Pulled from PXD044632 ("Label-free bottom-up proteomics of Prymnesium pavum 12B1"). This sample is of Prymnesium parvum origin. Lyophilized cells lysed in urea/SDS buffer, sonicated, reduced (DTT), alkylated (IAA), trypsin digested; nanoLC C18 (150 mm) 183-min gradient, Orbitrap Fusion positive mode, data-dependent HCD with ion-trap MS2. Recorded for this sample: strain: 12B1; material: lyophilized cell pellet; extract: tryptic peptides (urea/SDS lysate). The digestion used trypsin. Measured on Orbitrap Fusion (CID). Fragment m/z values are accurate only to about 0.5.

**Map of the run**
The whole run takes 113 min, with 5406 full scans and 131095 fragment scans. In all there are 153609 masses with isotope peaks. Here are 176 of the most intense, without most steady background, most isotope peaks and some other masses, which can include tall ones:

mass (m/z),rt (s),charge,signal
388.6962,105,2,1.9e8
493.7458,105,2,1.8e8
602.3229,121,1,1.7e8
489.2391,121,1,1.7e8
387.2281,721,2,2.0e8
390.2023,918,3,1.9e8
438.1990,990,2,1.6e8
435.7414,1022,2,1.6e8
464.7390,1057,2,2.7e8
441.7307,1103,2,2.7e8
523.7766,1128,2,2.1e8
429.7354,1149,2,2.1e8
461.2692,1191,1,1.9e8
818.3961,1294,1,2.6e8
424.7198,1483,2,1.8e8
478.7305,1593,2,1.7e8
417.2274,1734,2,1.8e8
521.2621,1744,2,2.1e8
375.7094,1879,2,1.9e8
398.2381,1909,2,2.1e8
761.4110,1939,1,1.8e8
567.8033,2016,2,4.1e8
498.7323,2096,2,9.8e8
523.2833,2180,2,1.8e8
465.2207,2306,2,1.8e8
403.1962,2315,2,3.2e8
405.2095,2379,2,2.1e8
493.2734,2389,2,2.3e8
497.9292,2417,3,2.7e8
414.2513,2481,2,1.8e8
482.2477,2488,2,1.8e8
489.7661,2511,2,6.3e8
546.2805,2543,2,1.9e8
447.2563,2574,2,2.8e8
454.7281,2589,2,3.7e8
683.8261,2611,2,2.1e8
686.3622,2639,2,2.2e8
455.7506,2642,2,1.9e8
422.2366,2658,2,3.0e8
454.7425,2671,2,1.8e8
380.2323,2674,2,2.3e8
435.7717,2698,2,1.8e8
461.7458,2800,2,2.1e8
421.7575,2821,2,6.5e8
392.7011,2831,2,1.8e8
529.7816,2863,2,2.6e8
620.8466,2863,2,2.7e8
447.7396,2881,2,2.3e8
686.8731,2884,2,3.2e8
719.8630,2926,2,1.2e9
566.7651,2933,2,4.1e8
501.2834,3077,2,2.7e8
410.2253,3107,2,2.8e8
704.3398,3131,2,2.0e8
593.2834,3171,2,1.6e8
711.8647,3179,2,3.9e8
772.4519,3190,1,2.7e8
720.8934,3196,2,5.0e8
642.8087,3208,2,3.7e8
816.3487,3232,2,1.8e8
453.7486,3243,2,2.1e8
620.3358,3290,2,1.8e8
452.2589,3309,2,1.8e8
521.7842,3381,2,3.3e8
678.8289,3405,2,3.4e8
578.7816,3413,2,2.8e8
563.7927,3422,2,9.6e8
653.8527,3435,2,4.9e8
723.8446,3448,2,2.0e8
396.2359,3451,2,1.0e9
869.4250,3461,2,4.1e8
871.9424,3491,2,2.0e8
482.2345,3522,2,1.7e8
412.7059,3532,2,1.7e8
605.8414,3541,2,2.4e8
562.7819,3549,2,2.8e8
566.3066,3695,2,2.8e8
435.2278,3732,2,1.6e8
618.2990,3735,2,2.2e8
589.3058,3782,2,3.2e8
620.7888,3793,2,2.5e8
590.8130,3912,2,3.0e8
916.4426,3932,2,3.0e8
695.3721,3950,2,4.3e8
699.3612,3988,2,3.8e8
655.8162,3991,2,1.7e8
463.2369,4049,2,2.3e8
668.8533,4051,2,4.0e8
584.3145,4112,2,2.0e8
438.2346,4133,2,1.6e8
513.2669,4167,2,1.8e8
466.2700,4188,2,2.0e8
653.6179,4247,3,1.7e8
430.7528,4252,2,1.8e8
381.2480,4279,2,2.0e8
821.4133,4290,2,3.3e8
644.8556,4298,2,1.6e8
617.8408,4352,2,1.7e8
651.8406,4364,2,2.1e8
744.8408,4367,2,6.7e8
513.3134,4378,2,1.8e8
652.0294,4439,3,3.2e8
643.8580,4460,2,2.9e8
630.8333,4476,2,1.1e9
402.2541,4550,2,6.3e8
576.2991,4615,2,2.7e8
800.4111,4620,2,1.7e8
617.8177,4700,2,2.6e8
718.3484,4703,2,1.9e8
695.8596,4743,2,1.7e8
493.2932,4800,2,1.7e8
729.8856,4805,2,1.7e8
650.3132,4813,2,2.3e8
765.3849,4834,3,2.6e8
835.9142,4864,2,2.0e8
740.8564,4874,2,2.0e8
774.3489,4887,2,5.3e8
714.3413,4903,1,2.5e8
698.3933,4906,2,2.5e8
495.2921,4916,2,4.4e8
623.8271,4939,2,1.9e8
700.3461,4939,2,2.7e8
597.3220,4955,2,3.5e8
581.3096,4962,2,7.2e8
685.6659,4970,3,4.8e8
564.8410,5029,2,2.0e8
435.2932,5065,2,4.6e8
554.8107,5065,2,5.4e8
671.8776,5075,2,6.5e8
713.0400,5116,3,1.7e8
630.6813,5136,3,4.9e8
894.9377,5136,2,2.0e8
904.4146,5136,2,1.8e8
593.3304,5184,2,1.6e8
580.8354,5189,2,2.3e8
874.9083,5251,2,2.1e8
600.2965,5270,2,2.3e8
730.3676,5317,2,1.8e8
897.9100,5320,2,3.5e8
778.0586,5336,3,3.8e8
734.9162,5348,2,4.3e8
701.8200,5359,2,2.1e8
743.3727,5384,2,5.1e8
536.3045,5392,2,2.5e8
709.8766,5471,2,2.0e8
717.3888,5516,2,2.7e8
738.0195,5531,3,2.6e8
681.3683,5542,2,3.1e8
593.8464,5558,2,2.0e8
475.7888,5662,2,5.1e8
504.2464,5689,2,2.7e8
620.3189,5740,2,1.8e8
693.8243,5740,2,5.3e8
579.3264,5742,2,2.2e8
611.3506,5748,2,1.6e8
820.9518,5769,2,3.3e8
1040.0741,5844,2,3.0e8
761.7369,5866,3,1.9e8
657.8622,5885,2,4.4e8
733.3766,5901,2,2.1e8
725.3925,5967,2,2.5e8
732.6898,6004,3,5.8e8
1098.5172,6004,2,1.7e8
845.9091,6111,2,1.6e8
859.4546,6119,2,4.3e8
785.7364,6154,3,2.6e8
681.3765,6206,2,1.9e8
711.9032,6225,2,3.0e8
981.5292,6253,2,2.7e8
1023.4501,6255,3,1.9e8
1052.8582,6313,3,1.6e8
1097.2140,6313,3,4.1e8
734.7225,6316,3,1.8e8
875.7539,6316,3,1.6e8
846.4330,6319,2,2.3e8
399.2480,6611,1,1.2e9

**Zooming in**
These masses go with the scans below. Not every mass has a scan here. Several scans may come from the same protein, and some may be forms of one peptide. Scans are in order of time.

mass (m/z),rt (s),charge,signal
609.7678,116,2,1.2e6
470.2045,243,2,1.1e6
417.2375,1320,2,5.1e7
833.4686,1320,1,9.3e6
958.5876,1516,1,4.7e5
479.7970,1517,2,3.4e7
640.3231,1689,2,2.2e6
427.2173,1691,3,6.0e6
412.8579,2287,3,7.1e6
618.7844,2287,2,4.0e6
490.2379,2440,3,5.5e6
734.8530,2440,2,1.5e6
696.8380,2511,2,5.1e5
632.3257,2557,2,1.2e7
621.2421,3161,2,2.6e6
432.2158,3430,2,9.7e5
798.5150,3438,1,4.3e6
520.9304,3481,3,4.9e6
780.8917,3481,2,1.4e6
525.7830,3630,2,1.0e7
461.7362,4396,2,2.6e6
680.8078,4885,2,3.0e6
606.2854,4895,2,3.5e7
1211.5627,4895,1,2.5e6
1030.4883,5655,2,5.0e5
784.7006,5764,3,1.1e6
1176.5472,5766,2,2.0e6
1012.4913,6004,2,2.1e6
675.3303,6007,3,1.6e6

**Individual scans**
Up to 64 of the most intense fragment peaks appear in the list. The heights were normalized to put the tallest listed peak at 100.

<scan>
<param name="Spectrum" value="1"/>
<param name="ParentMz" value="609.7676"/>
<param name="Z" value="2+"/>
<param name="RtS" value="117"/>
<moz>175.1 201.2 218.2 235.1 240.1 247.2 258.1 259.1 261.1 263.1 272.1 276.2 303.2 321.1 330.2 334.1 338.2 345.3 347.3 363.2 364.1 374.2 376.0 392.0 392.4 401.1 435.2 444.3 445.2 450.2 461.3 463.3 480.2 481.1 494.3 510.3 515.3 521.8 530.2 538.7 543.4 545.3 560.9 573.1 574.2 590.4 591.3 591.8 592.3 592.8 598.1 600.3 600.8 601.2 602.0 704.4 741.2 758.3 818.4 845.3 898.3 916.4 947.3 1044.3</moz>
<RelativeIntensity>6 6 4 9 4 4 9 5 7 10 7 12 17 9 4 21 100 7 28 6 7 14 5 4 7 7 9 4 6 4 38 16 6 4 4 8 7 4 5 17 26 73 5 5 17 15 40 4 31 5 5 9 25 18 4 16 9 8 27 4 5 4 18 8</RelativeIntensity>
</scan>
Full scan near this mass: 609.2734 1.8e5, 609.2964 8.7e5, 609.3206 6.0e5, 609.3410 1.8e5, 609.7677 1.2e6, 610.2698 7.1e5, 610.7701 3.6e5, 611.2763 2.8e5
What each peak is: 175.1: y1, 303.2: y2, 374.2: y3, 461.3: y4, 590.4: y5, 704.4: y6, 818.4: y7, 947.3: y8, 538.7: y9++, 574.2: y10++, 272.1: b3, 401.1: b4, 515.3: b5, 758.3: b7, 845.3: b8, 916.4: b9, 1044.3: b10, 444.3: y4-NH3, 741.2: b7-NH3, 898.3: b9-H2O, 600.8: precursor-H2O++
Possible peptides:
1) AAEENNESAQR, very high, 99%

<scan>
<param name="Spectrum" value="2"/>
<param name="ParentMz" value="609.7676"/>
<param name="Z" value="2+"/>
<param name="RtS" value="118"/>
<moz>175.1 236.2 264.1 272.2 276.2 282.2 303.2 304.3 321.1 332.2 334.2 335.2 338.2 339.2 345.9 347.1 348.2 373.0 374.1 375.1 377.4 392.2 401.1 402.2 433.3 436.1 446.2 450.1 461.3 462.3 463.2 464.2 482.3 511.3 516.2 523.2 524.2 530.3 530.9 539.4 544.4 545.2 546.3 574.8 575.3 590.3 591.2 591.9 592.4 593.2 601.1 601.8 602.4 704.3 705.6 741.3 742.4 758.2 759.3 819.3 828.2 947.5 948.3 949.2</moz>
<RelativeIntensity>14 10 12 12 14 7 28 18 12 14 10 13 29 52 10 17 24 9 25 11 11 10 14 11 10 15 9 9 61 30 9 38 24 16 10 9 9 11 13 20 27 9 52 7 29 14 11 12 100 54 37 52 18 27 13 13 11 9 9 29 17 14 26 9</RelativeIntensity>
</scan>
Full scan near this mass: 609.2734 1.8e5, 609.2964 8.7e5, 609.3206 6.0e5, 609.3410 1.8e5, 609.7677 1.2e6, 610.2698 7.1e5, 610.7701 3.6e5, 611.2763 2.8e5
Same precursor as scan 1 and at about the same time. The peaks in common include that scan's b7, y1, y2, y3, y4, y5, y6 and y8.
What each peak is: 175.1: y1, 303.2: y2, 374.1: y3, 461.3: y4, 590.3: y5, 704.3: y6, 947.5: y8, 574.8: y10++, 272.2: b3, 401.1: b4, 758.2: b7, 741.3: b7-NH3, 828.2: b8-NH3, 601.1: precursor-H2O++, 601.8: precursor-NH3++
Possible peptides:
1) AAEENNESAQR, very high, 99%

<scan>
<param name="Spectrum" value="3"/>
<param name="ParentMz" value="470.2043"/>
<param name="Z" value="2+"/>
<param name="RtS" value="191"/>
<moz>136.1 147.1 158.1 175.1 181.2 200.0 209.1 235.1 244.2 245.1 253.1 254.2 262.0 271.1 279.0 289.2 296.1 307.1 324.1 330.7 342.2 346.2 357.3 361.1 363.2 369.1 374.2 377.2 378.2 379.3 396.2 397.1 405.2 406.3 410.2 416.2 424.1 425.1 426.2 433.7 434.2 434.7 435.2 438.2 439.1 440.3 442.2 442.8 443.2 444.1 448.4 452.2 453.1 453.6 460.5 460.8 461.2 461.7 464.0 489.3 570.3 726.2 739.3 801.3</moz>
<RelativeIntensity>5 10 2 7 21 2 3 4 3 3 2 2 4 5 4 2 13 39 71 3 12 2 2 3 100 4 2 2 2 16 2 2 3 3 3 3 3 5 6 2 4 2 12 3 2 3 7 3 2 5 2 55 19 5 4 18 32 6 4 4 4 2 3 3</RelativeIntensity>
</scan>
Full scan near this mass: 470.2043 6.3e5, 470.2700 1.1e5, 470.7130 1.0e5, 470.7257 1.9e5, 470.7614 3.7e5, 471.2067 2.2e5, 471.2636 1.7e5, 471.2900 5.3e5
What each peak is: none
Possible peptides: unknown

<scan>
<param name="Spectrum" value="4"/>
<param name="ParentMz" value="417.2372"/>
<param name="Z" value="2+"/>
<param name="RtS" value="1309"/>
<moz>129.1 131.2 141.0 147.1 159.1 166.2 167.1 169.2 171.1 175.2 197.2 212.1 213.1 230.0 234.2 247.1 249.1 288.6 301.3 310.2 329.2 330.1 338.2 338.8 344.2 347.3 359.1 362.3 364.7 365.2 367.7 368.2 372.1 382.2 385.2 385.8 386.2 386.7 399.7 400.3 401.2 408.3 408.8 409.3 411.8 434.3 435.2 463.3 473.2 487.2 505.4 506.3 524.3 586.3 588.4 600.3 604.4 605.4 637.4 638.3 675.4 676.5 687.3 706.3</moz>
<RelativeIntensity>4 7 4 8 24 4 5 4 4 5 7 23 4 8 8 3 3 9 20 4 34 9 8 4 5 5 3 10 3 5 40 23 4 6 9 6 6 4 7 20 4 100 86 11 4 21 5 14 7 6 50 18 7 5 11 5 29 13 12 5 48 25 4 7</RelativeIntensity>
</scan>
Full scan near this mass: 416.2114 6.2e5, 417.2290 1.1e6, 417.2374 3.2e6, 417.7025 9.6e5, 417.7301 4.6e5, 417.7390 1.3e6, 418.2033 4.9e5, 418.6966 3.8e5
What each peak is: 147.1: y1, 234.2: y2, 347.3: y3, 434.3: y4, 505.4: y5, 604.4: y6, 675.4: y7, 338.2: y7++, 159.1: b2, 230.0: b3, 329.2: b4, 400.3: b5, 487.2: b6, 600.3: b7, 687.3: b8, 129.1: y1-H2O, 141.0: b2-H2O, 212.1: b3-H2O, 382.2: b5-H2O, 131.2: a2, 301.3: a4, 408.3: precursor-H2O++, 401.2: b5 isotope, 435.2: y4 isotope, 506.3: y5 isotope, 605.4: y6 isotope, 676.5: y7 isotope
Possible peptides:
1) GTAVASLSK, very high, 99%

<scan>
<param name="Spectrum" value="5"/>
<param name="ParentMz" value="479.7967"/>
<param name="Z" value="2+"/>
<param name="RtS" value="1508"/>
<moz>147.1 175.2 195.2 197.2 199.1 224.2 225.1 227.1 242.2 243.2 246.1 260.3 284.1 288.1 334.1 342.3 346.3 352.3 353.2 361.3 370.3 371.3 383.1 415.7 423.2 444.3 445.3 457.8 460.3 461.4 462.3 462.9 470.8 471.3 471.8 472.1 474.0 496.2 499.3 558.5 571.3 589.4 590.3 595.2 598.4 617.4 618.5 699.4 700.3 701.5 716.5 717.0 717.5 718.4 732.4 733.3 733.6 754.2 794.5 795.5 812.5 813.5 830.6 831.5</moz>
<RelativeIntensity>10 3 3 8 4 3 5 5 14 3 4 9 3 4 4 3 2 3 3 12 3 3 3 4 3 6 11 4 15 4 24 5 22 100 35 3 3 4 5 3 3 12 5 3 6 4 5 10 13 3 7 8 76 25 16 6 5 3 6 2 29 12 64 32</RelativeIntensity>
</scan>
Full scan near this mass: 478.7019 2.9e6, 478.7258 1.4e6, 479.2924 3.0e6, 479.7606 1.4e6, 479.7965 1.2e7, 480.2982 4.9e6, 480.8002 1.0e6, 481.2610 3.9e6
What each peak is: 147.1: y1, 260.3: y2, 361.3: y3, 460.3: y4, 589.4: y5, 717.5: y6, 830.6: y7, 242.2: b2, 370.3: b3, 499.3: b4, 598.4: b5, 699.4: b6, 812.5: b7, 571.3: y5-H2O, 700.3: y6-NH3, 224.2: b2-H2O, 225.1: b2-NH3, 352.3: b3-H2O, 353.2: b3-NH3, 794.5: b7-H2O, 342.3: a3, 470.8: precursor-H2O++, 461.4: y4 isotope, 590.3: y5 isotope, 701.5: y6-NH3 isotope, 718.4: y6 isotope, 831.5: y7 isotope
Possible peptides:
1) KIQEVTLK, very high, 99%

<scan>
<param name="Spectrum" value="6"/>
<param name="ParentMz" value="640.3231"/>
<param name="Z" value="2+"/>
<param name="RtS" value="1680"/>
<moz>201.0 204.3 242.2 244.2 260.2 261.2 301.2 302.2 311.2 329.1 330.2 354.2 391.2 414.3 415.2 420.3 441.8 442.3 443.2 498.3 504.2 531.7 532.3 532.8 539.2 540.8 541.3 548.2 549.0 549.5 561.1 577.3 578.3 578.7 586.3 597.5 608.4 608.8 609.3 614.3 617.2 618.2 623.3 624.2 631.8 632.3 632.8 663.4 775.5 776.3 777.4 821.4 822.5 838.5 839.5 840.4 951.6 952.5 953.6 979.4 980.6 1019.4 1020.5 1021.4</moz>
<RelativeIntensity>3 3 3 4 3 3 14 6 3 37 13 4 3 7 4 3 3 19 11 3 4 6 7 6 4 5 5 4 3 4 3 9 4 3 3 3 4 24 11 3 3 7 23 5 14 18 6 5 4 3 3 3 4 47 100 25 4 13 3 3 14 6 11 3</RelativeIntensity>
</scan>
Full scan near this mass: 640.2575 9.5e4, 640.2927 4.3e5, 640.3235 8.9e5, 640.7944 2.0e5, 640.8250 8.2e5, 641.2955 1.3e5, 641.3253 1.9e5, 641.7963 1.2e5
What each peak is: 204.3: y2, 838.5: y8, 201.0: b2, 329.1: b3, 442.3: b4, 539.2: b5, 979.4: b9, 821.4: y8-NH3, 311.2: b3-H2O, 414.3: a4, 301.2: y3 or a3, 632.3: precursor-NH3++
Possible peptides:
1) AEQLPVGM[Oxidation]HPGK, very high, 98%

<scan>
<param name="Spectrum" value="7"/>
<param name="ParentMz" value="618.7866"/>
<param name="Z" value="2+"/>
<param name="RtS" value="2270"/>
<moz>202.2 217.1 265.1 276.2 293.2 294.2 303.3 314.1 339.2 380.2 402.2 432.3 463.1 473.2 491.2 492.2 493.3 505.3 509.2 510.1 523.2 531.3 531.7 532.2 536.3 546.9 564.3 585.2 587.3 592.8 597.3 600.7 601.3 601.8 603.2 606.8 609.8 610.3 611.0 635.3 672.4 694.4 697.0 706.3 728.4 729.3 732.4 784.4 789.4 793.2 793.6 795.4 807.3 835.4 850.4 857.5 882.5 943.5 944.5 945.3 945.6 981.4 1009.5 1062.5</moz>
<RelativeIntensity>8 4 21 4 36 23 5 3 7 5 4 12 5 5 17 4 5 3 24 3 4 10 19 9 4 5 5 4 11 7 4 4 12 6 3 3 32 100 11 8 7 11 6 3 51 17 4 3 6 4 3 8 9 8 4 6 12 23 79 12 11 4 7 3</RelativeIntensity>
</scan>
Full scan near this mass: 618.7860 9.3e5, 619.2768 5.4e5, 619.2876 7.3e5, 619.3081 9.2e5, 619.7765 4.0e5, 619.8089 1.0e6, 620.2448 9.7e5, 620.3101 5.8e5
What each peak is: 303.3: y3, 728.4: y7, 857.5: y8, 944.5: y9, 293.2: b2, 380.2: b3, 509.2: b4, 491.2: b4-H2O, 265.1: a2, 609.8: precursor-H2O++, 492.2: b4-H2O isotope, 510.1: b4 isotope, 729.3: y7 isotope, 945.3: y9 isotope
Possible peptides:
1) YESEPDVNGVK, high, 90%

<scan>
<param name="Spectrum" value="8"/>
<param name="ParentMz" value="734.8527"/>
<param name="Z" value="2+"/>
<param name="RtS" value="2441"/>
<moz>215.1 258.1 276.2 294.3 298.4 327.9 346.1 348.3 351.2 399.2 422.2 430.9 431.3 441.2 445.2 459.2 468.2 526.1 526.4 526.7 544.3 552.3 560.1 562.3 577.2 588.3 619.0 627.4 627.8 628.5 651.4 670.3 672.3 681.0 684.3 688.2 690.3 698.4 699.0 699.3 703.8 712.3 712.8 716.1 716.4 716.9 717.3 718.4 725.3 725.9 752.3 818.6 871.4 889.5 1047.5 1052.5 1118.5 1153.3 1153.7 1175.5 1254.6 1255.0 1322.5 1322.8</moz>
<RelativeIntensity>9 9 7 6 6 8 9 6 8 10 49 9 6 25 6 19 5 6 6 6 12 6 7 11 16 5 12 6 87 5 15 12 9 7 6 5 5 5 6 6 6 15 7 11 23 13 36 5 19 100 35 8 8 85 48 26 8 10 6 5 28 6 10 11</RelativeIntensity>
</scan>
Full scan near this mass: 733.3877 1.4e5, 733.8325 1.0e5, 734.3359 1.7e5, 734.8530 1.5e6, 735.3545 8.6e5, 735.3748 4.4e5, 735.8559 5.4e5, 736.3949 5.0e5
What each peak is: 294.3: y2, 351.2: y3, 422.2: y4, 651.4: y6, 752.3: y7, 889.5: y8, 445.2: y8++, 1052.5: y9, 526.7: y9++, 1153.3: y10, 577.2: y10++, 1254.6: y11, 627.8: y11++, 684.3: y12++, 215.1: b2, 717.3: b6, 818.6: b7, 1047.5: b9, 1118.5: b10, 1175.5: b11, 1322.8: b12, 276.2: y2-H2O, 871.4: y8-H2O, 619.0: y11-H2O++, 399.2: b4-H2O, 562.3: b5-H2O, 699.3: b6-H2O, 552.3: a5, 725.9: precursor-H2O++, 718.4: b6 isotope
Possible peptides:
1) TITTYHTNDAGFK, very high, 99%

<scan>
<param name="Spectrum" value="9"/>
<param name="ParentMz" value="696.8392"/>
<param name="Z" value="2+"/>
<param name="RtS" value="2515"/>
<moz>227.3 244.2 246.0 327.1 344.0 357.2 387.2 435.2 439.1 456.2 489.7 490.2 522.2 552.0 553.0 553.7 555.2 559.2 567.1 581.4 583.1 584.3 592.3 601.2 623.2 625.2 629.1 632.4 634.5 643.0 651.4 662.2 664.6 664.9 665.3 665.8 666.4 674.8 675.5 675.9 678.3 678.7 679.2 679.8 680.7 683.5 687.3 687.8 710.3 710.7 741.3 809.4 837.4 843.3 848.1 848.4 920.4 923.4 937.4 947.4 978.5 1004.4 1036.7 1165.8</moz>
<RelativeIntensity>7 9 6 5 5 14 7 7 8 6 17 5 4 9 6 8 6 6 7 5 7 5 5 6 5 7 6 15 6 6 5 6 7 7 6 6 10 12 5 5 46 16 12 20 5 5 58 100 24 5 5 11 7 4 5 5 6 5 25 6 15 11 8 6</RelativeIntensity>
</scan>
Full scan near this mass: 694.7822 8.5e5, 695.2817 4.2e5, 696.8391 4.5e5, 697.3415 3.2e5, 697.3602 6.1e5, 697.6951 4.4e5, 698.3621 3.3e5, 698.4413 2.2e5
What each peak is: 435.2: y3, 623.2: y5, 710.3: y6, 809.4: y7, 937.4: y8, 244.2: b2, 357.2: b3, 456.2: b4, 584.3: b5, 683.5: b6, 920.4: y8-NH3, 665.3: b6-H2O, 666.4: b6-NH3, 687.8: precursor-H2O++
Possible peptides:
1) QDLVQVSSTC[Carbamidomethyl]QK, very high, 99%

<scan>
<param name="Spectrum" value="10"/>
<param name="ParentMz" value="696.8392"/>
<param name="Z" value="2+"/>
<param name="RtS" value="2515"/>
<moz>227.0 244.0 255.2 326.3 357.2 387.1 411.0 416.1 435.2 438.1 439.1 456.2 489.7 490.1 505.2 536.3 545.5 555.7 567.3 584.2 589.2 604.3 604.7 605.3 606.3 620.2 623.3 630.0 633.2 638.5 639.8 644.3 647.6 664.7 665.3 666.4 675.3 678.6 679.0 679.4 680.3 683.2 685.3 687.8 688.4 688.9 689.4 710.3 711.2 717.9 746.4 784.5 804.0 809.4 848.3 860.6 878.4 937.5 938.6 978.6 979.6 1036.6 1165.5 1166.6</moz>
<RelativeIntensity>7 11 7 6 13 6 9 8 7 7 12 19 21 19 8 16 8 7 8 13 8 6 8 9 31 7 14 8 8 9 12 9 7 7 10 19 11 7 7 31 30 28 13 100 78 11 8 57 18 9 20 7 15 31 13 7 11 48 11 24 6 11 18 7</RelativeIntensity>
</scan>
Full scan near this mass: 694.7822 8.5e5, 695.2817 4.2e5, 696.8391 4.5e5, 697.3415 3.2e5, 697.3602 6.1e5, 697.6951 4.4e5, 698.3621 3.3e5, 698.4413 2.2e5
Same precursor as scan 9 and at about the same time. Shared peaks include scan 9's b4, b5, b6, y3, y5, y6, y7 and y8.
What each peak is: 435.2: y3, 536.3: y4, 623.3: y5, 710.3: y6, 809.4: y7, 937.5: y8, 1036.6: y9, 244.0: b2, 357.2: b3, 456.2: b4, 584.2: b5, 683.2: b6, 605.3: y5-H2O, 227.0: b2-NH3, 567.3: b5-NH3, 666.4: b6-NH3, 687.8: precursor-H2O++, 711.2: y6 isotope, 938.6: y8 isotope
Possible peptides:
1) QDLVQVSSTC[Carbamidomethyl]QK, very high, 99%

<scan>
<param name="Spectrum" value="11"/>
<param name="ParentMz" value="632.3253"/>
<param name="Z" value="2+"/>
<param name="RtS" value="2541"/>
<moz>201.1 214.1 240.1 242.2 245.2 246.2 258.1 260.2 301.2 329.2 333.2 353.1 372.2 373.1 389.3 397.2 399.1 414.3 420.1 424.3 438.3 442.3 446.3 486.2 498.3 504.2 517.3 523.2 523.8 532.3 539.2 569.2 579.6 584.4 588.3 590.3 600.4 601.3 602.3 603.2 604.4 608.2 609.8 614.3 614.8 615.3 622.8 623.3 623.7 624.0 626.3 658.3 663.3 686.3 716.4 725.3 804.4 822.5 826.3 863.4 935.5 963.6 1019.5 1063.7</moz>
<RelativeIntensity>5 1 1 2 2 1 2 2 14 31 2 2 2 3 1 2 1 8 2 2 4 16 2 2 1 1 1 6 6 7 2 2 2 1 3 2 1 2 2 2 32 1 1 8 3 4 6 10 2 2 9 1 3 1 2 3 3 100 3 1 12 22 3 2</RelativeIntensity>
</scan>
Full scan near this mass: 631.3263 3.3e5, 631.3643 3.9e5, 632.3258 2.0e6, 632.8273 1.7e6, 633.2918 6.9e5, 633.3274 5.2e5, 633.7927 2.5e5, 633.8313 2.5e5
Against scan 6, the neutral mass is about 16.00 Da lighter. Shared peaks include that scan's b2, b3 and b4. Shifted by that mass: scan 6's b9 to 963.6, y8 to 822.5.
What each peak is: 301.2: y3, 438.3: y4, 569.2: y5, 626.3: y6, 725.3: y7, 822.5: y8, 935.5: y9, 532.3: y10++, 201.1: b2, 329.2: b3, 442.3: b4, 826.3: b8, 963.6: b9, 804.4: y8-H2O, 424.3: b4-H2O, 414.3: a4, 623.3: precursor-H2O++
Possible peptides:
1) AEQLPVGMHPGK, very high, 99%

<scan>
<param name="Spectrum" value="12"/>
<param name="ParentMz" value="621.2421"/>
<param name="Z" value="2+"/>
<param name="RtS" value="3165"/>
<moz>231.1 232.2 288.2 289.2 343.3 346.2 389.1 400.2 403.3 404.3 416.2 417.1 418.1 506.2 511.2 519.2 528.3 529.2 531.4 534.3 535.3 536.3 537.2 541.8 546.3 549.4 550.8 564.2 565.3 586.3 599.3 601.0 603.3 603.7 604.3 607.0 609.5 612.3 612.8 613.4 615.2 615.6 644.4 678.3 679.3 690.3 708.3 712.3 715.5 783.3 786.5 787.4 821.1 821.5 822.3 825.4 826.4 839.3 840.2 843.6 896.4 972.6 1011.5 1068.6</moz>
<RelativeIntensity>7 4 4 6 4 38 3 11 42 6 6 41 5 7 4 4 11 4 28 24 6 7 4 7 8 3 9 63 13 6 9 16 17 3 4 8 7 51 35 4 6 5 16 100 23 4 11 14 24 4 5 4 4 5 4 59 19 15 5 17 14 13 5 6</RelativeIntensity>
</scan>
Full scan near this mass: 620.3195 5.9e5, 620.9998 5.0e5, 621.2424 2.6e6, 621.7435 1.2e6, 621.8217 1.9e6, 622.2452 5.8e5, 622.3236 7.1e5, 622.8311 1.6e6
What each peak is: 232.2: y2, 289.2: y3, 346.2: y4, 403.3: y5, 534.3: y6, 678.3: y8, 825.4: y9, 896.4: y10, 1011.5: y11, 231.1: b2, 417.1: b4, 564.2: b5, 708.3: b7, 839.3: b8, 546.3: b5-H2O, 690.3: b7-H2O, 389.1: a4, 536.3: a5, 603.3: y7-H2O or b6-H2O, 612.3: precursor-H2O++, 404.3: y5 isotope, 418.1: b4 isotope, 535.3: y6 isotope, 565.3: b5 isotope, 679.3: y8 isotope, 826.4: y9 isotope, 840.2: b8 isotope
Possible peptides:
1) DDDAFGSMGGGGR, very high, 99%

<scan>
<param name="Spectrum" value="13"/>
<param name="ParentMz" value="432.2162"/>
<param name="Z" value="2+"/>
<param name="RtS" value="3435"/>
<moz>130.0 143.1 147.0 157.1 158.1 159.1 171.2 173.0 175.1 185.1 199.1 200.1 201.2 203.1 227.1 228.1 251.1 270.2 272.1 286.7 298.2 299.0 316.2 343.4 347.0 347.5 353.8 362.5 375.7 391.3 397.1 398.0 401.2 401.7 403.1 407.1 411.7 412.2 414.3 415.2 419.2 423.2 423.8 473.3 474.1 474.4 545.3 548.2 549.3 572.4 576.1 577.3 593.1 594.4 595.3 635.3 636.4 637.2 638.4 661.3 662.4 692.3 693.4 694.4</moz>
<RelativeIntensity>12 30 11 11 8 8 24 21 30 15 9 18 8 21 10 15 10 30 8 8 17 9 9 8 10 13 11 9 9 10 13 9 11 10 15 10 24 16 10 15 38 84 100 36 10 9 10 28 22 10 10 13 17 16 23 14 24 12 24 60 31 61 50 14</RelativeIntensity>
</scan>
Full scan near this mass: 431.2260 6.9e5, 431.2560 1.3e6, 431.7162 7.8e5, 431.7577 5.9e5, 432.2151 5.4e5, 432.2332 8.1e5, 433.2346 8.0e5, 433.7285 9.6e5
What each peak is: 175.1: y1, 419.2: y3, 548.2: y4, 661.3: y5, 203.1: b2, 316.2: b3, 576.1: b5, 157.1: y1-H2O, 270.2: y2-H2O, 401.2: y3-H2O, 185.1: b2-H2O, 423.2: precursor-H2O++, 662.4: y5 isotope
Possible peptides:
1) DSLEMIR, moderate, 80%

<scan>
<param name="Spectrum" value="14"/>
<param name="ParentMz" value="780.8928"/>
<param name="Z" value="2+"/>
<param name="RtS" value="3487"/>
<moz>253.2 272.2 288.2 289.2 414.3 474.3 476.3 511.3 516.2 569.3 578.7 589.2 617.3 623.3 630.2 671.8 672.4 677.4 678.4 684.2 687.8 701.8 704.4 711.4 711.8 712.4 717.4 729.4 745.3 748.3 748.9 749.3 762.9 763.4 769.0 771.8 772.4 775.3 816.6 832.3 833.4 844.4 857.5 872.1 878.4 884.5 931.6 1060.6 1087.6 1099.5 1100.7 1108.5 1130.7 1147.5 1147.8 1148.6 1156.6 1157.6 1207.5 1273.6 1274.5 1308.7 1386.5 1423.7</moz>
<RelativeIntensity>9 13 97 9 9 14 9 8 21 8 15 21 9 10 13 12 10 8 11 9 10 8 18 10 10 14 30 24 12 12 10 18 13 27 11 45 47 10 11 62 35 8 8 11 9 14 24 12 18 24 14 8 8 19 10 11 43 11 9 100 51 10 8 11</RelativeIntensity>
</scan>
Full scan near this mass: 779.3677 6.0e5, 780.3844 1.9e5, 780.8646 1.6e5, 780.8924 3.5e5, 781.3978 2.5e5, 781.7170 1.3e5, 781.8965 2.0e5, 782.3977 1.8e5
What each peak is: 288.2: y2, 474.3: y4, 589.2: y5, 717.4: y6, 816.6: y7, 931.6: y8, 1060.6: y9, 1147.5: y10, 687.8: y12++, 414.3: b4, 630.2: b6, 745.3: b7, 844.4: b8, 1087.6: b10, 1273.6: b12, 1386.5: b13, 772.4: precursor-H2O++, 1274.5: b12 isotope
Possible peptides:
1) VSNLSEDVKDADLR, high, 95%

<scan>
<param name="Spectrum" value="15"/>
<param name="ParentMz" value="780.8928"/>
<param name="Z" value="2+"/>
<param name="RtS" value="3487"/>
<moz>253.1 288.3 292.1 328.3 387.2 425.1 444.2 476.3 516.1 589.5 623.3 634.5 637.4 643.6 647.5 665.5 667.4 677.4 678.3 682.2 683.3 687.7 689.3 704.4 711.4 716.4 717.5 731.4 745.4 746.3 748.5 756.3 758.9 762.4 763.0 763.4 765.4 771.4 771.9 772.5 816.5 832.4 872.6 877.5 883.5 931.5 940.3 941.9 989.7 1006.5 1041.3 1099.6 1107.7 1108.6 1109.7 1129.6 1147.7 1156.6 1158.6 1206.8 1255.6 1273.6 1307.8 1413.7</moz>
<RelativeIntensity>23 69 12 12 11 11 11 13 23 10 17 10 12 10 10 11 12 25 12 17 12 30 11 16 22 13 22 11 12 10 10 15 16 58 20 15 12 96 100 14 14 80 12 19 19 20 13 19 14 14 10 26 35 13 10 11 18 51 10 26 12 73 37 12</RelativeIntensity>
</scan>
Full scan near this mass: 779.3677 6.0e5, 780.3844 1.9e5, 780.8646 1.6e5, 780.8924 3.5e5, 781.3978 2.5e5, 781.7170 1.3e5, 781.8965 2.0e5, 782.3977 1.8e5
The same precursor as scan 14 and at about the same time. The peaks in common include scan 14's b7, b12, y2, y5, y6, y7, y8 and y10.
What each peak is: 288.3: y2, 589.5: y5, 717.5: y6, 816.5: y7, 931.5: y8, 1147.7: y10, 731.4: y13++, 745.4: b7, 1158.6: b11, 1273.6: b12, 1129.6: y10-H2O, 1255.6: b12-H2O, 771.9: precursor-H2O++
Possible peptides:
1) VSNLSEDVKDADLR, very high, 99%

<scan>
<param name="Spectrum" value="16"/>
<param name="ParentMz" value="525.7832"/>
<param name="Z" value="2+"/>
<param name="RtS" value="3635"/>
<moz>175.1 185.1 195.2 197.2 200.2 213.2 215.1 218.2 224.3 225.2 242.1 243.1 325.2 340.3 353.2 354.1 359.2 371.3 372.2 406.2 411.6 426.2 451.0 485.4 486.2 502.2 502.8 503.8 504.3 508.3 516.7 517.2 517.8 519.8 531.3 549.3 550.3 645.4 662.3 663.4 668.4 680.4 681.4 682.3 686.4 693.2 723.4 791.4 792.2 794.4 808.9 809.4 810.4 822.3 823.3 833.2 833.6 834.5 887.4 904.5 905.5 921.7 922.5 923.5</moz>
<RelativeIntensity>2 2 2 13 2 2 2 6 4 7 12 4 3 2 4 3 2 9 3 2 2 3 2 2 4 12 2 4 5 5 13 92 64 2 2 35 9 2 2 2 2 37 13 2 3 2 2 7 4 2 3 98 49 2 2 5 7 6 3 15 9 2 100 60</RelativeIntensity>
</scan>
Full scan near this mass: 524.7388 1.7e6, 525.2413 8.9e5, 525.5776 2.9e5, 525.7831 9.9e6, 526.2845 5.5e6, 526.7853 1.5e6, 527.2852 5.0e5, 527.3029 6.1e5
What each peak is: 218.2: y2, 549.3: y5, 680.4: y6, 809.4: y7, 922.5: y8, 242.1: b2, 371.3: b3, 502.2: b4, 686.4: b6, 833.6: b7, 904.5: b8, 200.2: y2-H2O, 531.3: y5-H2O, 663.4: y6-NH3, 791.4: y7-H2O, 224.3: b2-H2O, 225.2: b2-NH3, 353.2: b3-H2O, 668.4: b6-H2O, 887.4: b8-NH3, 516.7: precursor-H2O++, 372.2: b3 isotope, 550.3: y5 isotope, 681.4: y6 isotope, 810.4: y7 isotope, 923.5: y8 isotope
Possible peptides:
1) KIEMPSFAK, very high, 99%

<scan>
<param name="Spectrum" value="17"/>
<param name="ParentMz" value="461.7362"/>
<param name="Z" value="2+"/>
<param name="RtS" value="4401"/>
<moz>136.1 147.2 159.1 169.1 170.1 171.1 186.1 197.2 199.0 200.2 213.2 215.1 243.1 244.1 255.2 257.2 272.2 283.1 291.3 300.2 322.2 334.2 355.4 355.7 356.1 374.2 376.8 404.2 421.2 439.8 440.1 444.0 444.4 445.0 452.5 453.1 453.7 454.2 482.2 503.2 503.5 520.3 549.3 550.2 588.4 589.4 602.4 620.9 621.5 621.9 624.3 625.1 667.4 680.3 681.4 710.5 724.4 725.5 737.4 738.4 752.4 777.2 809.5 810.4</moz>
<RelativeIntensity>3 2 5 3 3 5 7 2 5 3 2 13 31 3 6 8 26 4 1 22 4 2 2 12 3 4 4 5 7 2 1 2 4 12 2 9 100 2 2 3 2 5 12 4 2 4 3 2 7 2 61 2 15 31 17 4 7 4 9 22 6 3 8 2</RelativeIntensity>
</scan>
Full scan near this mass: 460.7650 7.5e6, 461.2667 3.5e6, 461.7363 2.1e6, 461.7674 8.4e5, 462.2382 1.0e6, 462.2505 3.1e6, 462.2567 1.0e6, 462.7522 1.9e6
Against scan 16, this peptide measures about 128.09 Da lighter. Shared peaks include that scan's y5, y6 and y7. Moved by the same mass: scan 16's b3 to 243.1 (b2 here), b4 to 374.2 (b3 here).
What each peak is: 549.3: y5, 680.3: y6, 809.5: y7, 243.1: b2, 374.2: b3, 356.1: b3-H2O, 215.1: a2, 453.7: precursor-NH3++, 550.2: y5 isotope, 681.4: y6 isotope, 810.4: y7 isotope
Possible peptides:
1) IEMPSFAK, moderate, 80%

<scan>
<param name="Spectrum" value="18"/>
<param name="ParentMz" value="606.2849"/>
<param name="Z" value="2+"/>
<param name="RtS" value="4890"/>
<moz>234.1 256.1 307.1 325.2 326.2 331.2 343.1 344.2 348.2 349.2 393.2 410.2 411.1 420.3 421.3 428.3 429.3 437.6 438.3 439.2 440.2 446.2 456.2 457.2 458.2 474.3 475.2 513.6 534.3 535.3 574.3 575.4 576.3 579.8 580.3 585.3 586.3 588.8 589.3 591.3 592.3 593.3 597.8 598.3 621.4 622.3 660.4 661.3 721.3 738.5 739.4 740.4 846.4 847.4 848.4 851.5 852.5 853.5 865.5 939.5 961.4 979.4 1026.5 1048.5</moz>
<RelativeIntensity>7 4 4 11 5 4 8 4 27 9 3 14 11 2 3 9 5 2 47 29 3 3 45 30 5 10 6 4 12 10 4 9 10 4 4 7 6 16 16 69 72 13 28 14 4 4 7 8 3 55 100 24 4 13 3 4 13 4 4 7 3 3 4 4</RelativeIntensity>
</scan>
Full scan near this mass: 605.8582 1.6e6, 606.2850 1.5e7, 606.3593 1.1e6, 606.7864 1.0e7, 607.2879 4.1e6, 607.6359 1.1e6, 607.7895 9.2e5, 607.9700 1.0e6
What each peak is: 234.1: y2, 348.2: y3, 534.3: y4, 591.3: y5, 738.5: y6, 851.5: y7, 474.3: b5, 621.4: b6, 331.2: y3-NH3, 574.3: y5-NH3, 721.3: y6-NH3, 256.1: b3-H2O, 343.1: b4-H2O, 456.2: b5-H2O, 660.4: b7-H2O, 846.4: b8-H2O, 961.4: b9-NH3, 1048.5: b10-NH3
Possible peptides:
1) EGSSLFGWNSK, very high, 99%

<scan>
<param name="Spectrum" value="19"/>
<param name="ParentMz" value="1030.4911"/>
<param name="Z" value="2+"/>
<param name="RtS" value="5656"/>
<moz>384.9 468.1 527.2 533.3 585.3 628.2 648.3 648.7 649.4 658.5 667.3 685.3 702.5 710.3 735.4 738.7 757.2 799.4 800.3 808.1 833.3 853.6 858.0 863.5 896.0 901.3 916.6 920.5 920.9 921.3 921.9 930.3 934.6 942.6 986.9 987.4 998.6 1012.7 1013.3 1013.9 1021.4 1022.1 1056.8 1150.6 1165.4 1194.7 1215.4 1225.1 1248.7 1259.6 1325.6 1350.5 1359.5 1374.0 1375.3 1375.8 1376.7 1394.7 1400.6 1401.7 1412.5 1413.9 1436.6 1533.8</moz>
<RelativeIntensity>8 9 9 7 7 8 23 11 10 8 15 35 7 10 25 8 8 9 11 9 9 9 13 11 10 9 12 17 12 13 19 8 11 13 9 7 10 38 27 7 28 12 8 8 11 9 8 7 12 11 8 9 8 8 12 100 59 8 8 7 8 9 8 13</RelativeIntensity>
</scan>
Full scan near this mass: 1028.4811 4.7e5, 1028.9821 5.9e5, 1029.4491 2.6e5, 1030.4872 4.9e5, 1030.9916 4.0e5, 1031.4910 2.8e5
What each peak is: 648.3: y5, 735.4: y6, 863.5: y7, 934.6: y8, 1375.8: y12, 738.7: y13++, 1533.8: y14, 527.2: b4, 685.3: b6, 853.6: b8, 1013.3: b9, 1325.6: b12, 1412.5: b13, 533.3: y4-H2O, 916.6: y8-H2O, 667.3: b6-H2O, 1394.7: b13-H2O, 1021.4: precursor-H2O++, 1376.7: y12 isotope
Possible peptides:
1) TDYFGTPAC[Carbamidomethyl]LAQSPQLYK, very high, 99%

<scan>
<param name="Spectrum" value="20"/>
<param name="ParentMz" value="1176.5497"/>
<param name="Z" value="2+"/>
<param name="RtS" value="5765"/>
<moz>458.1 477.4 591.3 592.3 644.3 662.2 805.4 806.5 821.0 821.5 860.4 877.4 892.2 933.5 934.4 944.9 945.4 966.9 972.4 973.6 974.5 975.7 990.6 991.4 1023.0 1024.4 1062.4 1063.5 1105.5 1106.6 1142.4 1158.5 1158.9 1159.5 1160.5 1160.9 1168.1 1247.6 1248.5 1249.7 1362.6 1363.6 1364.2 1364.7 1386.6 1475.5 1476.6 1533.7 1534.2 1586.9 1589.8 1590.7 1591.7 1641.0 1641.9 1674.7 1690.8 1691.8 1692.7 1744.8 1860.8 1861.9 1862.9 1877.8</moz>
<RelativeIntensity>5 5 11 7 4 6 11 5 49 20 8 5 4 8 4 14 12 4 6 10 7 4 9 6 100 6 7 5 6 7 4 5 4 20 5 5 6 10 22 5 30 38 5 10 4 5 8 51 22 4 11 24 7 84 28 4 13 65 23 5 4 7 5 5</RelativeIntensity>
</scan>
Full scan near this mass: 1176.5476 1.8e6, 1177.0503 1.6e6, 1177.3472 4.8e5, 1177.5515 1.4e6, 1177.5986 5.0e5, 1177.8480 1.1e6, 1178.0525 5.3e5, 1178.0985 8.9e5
What each peak is: 591.3: y5, 805.4: y7, 933.5: y8, 1062.4: y9, 1247.6: y11, 1362.6: y12, 1589.8: y14, 1690.8: y15, 1860.8: y17, 877.4: b9, 990.6: b10, 1105.5: b11, 644.3: b7-H2O, 860.4: b9-NH3, 972.4: b10-H2O, 973.6: b10-NH3, 1744.8: b17-NH3, 1159.5: b12-NH3 or y10-NH3, 806.5: y7 isotope, 934.4: y8 isotope, 974.5: b10-NH3 isotope, 991.4: b10 isotope, 1063.5: y9 isotope
Possible peptides:
1) GFTDAGITNLDANEQTLDMTPK, very high, 99%

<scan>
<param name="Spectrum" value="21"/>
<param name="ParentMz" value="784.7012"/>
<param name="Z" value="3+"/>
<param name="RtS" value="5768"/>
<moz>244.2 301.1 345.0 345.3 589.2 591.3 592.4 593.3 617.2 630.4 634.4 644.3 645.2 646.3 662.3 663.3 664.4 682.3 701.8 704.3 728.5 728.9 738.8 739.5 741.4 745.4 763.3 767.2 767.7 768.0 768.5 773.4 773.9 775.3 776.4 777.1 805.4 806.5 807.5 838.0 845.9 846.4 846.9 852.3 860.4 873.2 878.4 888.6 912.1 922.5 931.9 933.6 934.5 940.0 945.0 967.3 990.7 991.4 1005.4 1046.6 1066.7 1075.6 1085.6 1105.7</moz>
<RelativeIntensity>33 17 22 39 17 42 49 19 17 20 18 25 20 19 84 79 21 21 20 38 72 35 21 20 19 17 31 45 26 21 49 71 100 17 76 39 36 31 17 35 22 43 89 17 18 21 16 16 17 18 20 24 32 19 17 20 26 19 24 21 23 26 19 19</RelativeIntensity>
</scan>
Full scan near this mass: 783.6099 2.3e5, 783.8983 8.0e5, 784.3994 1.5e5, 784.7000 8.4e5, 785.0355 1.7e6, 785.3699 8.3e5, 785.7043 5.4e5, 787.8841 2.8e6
The same neutral mass as scan 20, in a different charge state and at about the same time. Shared peaks include scan 20's y5, y7 and y8.
What each peak is: 244.2: y2, 345.3: y3, 591.3: y5, 704.3: y6, 805.4: y7, 933.6: y8, 738.8: y13++, 846.4: y15++, 662.3: b7, 763.3: b8, 644.3: b7-H2O, 860.4: b9-NH3, 589.2: b12++ or y10++
Possible peptides:
1) GFTDAGITNLDANEQTLDMTPK, very high, 99%

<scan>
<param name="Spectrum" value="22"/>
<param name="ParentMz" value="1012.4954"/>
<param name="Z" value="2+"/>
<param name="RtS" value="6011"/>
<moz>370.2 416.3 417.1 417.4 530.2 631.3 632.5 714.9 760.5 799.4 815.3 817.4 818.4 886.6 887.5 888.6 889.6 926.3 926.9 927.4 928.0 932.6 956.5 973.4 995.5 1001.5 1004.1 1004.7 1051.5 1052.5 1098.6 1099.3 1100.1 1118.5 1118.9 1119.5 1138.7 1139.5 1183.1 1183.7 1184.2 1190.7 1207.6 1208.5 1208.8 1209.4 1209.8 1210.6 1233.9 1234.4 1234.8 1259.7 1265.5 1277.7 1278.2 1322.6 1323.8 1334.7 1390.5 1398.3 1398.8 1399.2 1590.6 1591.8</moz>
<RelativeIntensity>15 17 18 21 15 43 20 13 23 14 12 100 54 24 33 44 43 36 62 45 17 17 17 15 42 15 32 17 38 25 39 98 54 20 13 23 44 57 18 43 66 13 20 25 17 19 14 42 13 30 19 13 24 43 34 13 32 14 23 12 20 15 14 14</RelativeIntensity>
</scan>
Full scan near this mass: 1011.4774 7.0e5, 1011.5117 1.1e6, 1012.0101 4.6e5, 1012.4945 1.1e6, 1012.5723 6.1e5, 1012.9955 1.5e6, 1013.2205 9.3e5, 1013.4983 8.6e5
What each peak is: 530.2: y4, 631.3: y5, 760.5: y6, 817.4: y7, 888.6: y8, 1051.5: y9, 1138.7: y10, 1322.6: y12, 815.3: b8, 886.6: b9, 973.4: b10, 1207.6: b12, 799.4: y7-H2O, 1118.5: b11-H2O, 632.5: y5 isotope, 818.4: y7 isotope, 1052.5: y9 isotope
Possible peptides:
1) ASTEEAILASYAGETLNQR, very high, 99%

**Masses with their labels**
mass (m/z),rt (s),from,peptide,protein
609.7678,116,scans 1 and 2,AAEENNESAQR,Eukaryotic translation initiation factor 3 subunit G (A0AB34K1G2)
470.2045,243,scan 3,unassigned,-
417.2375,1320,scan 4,GTAVASLSK,Uncharacterized protein (A0AB34JAW7)
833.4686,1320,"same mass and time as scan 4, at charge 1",GTAVASLSK,Uncharacterized protein (A0AB34JAW7)
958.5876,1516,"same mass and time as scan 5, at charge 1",KIQEVTLK,Uncharacterized protein (A0AB34JAW7)
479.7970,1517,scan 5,KIQEVTLK,Uncharacterized protein (A0AB34JAW7)
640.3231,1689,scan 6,AEQLPVGM[Oxidation]HPGK,Uncharacterized protein (A0AB34JAW7)
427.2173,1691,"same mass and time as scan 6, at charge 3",AEQLPVGM[Oxidation]HPGK,Uncharacterized protein (A0AB34JAW7)
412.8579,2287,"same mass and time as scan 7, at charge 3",YESEPDVNGVK,Eukaryotic translation initiation factor 3 subunit G (A0AB34K1G2)
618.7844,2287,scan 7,YESEPDVNGVK,Eukaryotic translation initiation factor 3 subunit G (A0AB34K1G2)
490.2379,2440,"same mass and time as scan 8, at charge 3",TITTYHTNDAGFK,Eukaryotic translation initiation factor 3 subunit G (A0AB34K1G2)
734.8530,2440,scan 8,TITTYHTNDAGFK,Eukaryotic translation initiation factor 3 subunit G (A0AB34K1G2)
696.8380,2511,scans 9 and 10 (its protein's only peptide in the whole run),QDLVQVSSTC[Carbamidomethyl]QK,Bardet-Biedl syndrome 7 protein homolog (A0AB34JUY1) (rests on one peptide)
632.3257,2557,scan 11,AEQLPVGMHPGK,Uncharacterized protein (A0AB34JAW7)
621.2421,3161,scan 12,DDDAFGSMGGGGR,Eukaryotic translation initiation factor 3 subunit G (A0AB34K1G2)
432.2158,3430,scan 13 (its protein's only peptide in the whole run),DSLEMIR (uncertain),"Glutamine cyclotransferase (A0AB34JAP9), if the peptide is right (rests on one peptide)"
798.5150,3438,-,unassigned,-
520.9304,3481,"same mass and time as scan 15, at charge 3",VSNLSEDVKDADLR,Eukaryotic translation initiation factor 3 subunit G (A0AB34K1G2)
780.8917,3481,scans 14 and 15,VSNLSEDVKDADLR,Eukaryotic translation initiation factor 3 subunit G (A0AB34K1G2)
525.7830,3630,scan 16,KIEMPSFAK,Uncharacterized protein (A0AB34JAW7)
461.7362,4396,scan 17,IEMPSFAK (uncertain),"Uncharacterized protein (A0AB34JAW7), if the peptide is right"
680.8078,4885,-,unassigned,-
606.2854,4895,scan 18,EGSSLFGWNSK,Uncharacterized protein (A0AB34JAW7)
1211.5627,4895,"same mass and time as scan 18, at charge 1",EGSSLFGWNSK,Uncharacterized protein (A0AB34JAW7)
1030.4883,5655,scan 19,TDYFGTPAC[Carbamidomethyl]LAQSPQLYK,aspartate--tRNA ligase (A0AB34JH65)
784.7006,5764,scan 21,GFTDAGITNLDANEQTLDMTPK,Eukaryotic translation initiation factor 3 subunit G (A0AB34K1G2)
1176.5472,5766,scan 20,GFTDAGITNLDANEQTLDMTPK,Eukaryotic translation initiation factor 3 subunit G (A0AB34K1G2)
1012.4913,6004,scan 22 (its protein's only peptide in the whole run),ASTEEAILASYAGETLNQR,Transmembrane protein (A0AB34IV65) (rests on one peptide)
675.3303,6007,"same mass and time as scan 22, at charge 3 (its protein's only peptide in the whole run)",ASTEEAILASYAGETLNQR,Transmembrane protein (A0AB34IV65) (rests on one peptide)

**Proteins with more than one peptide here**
- Scans 1, 2, 7, 8, 12, 14, 15, 20 and 21: 6 peptides of Eukaryotic translation initiation factor 3 subunit G (AB1Y20_009192, A0AB34K1G2). These scans cover residues 22-45, 88-109, 112-122, 160-172 and 221-234 of its 339 residues.
- Scans 4, 5, 6, 11, 16 and 18: 5 peptides of Uncharacterized protein (AB1Y20_002362, A0AB34JAW7). These scans cover residues 13-42 and 76-94 of its 159 residues. Scan 17 may belong here too.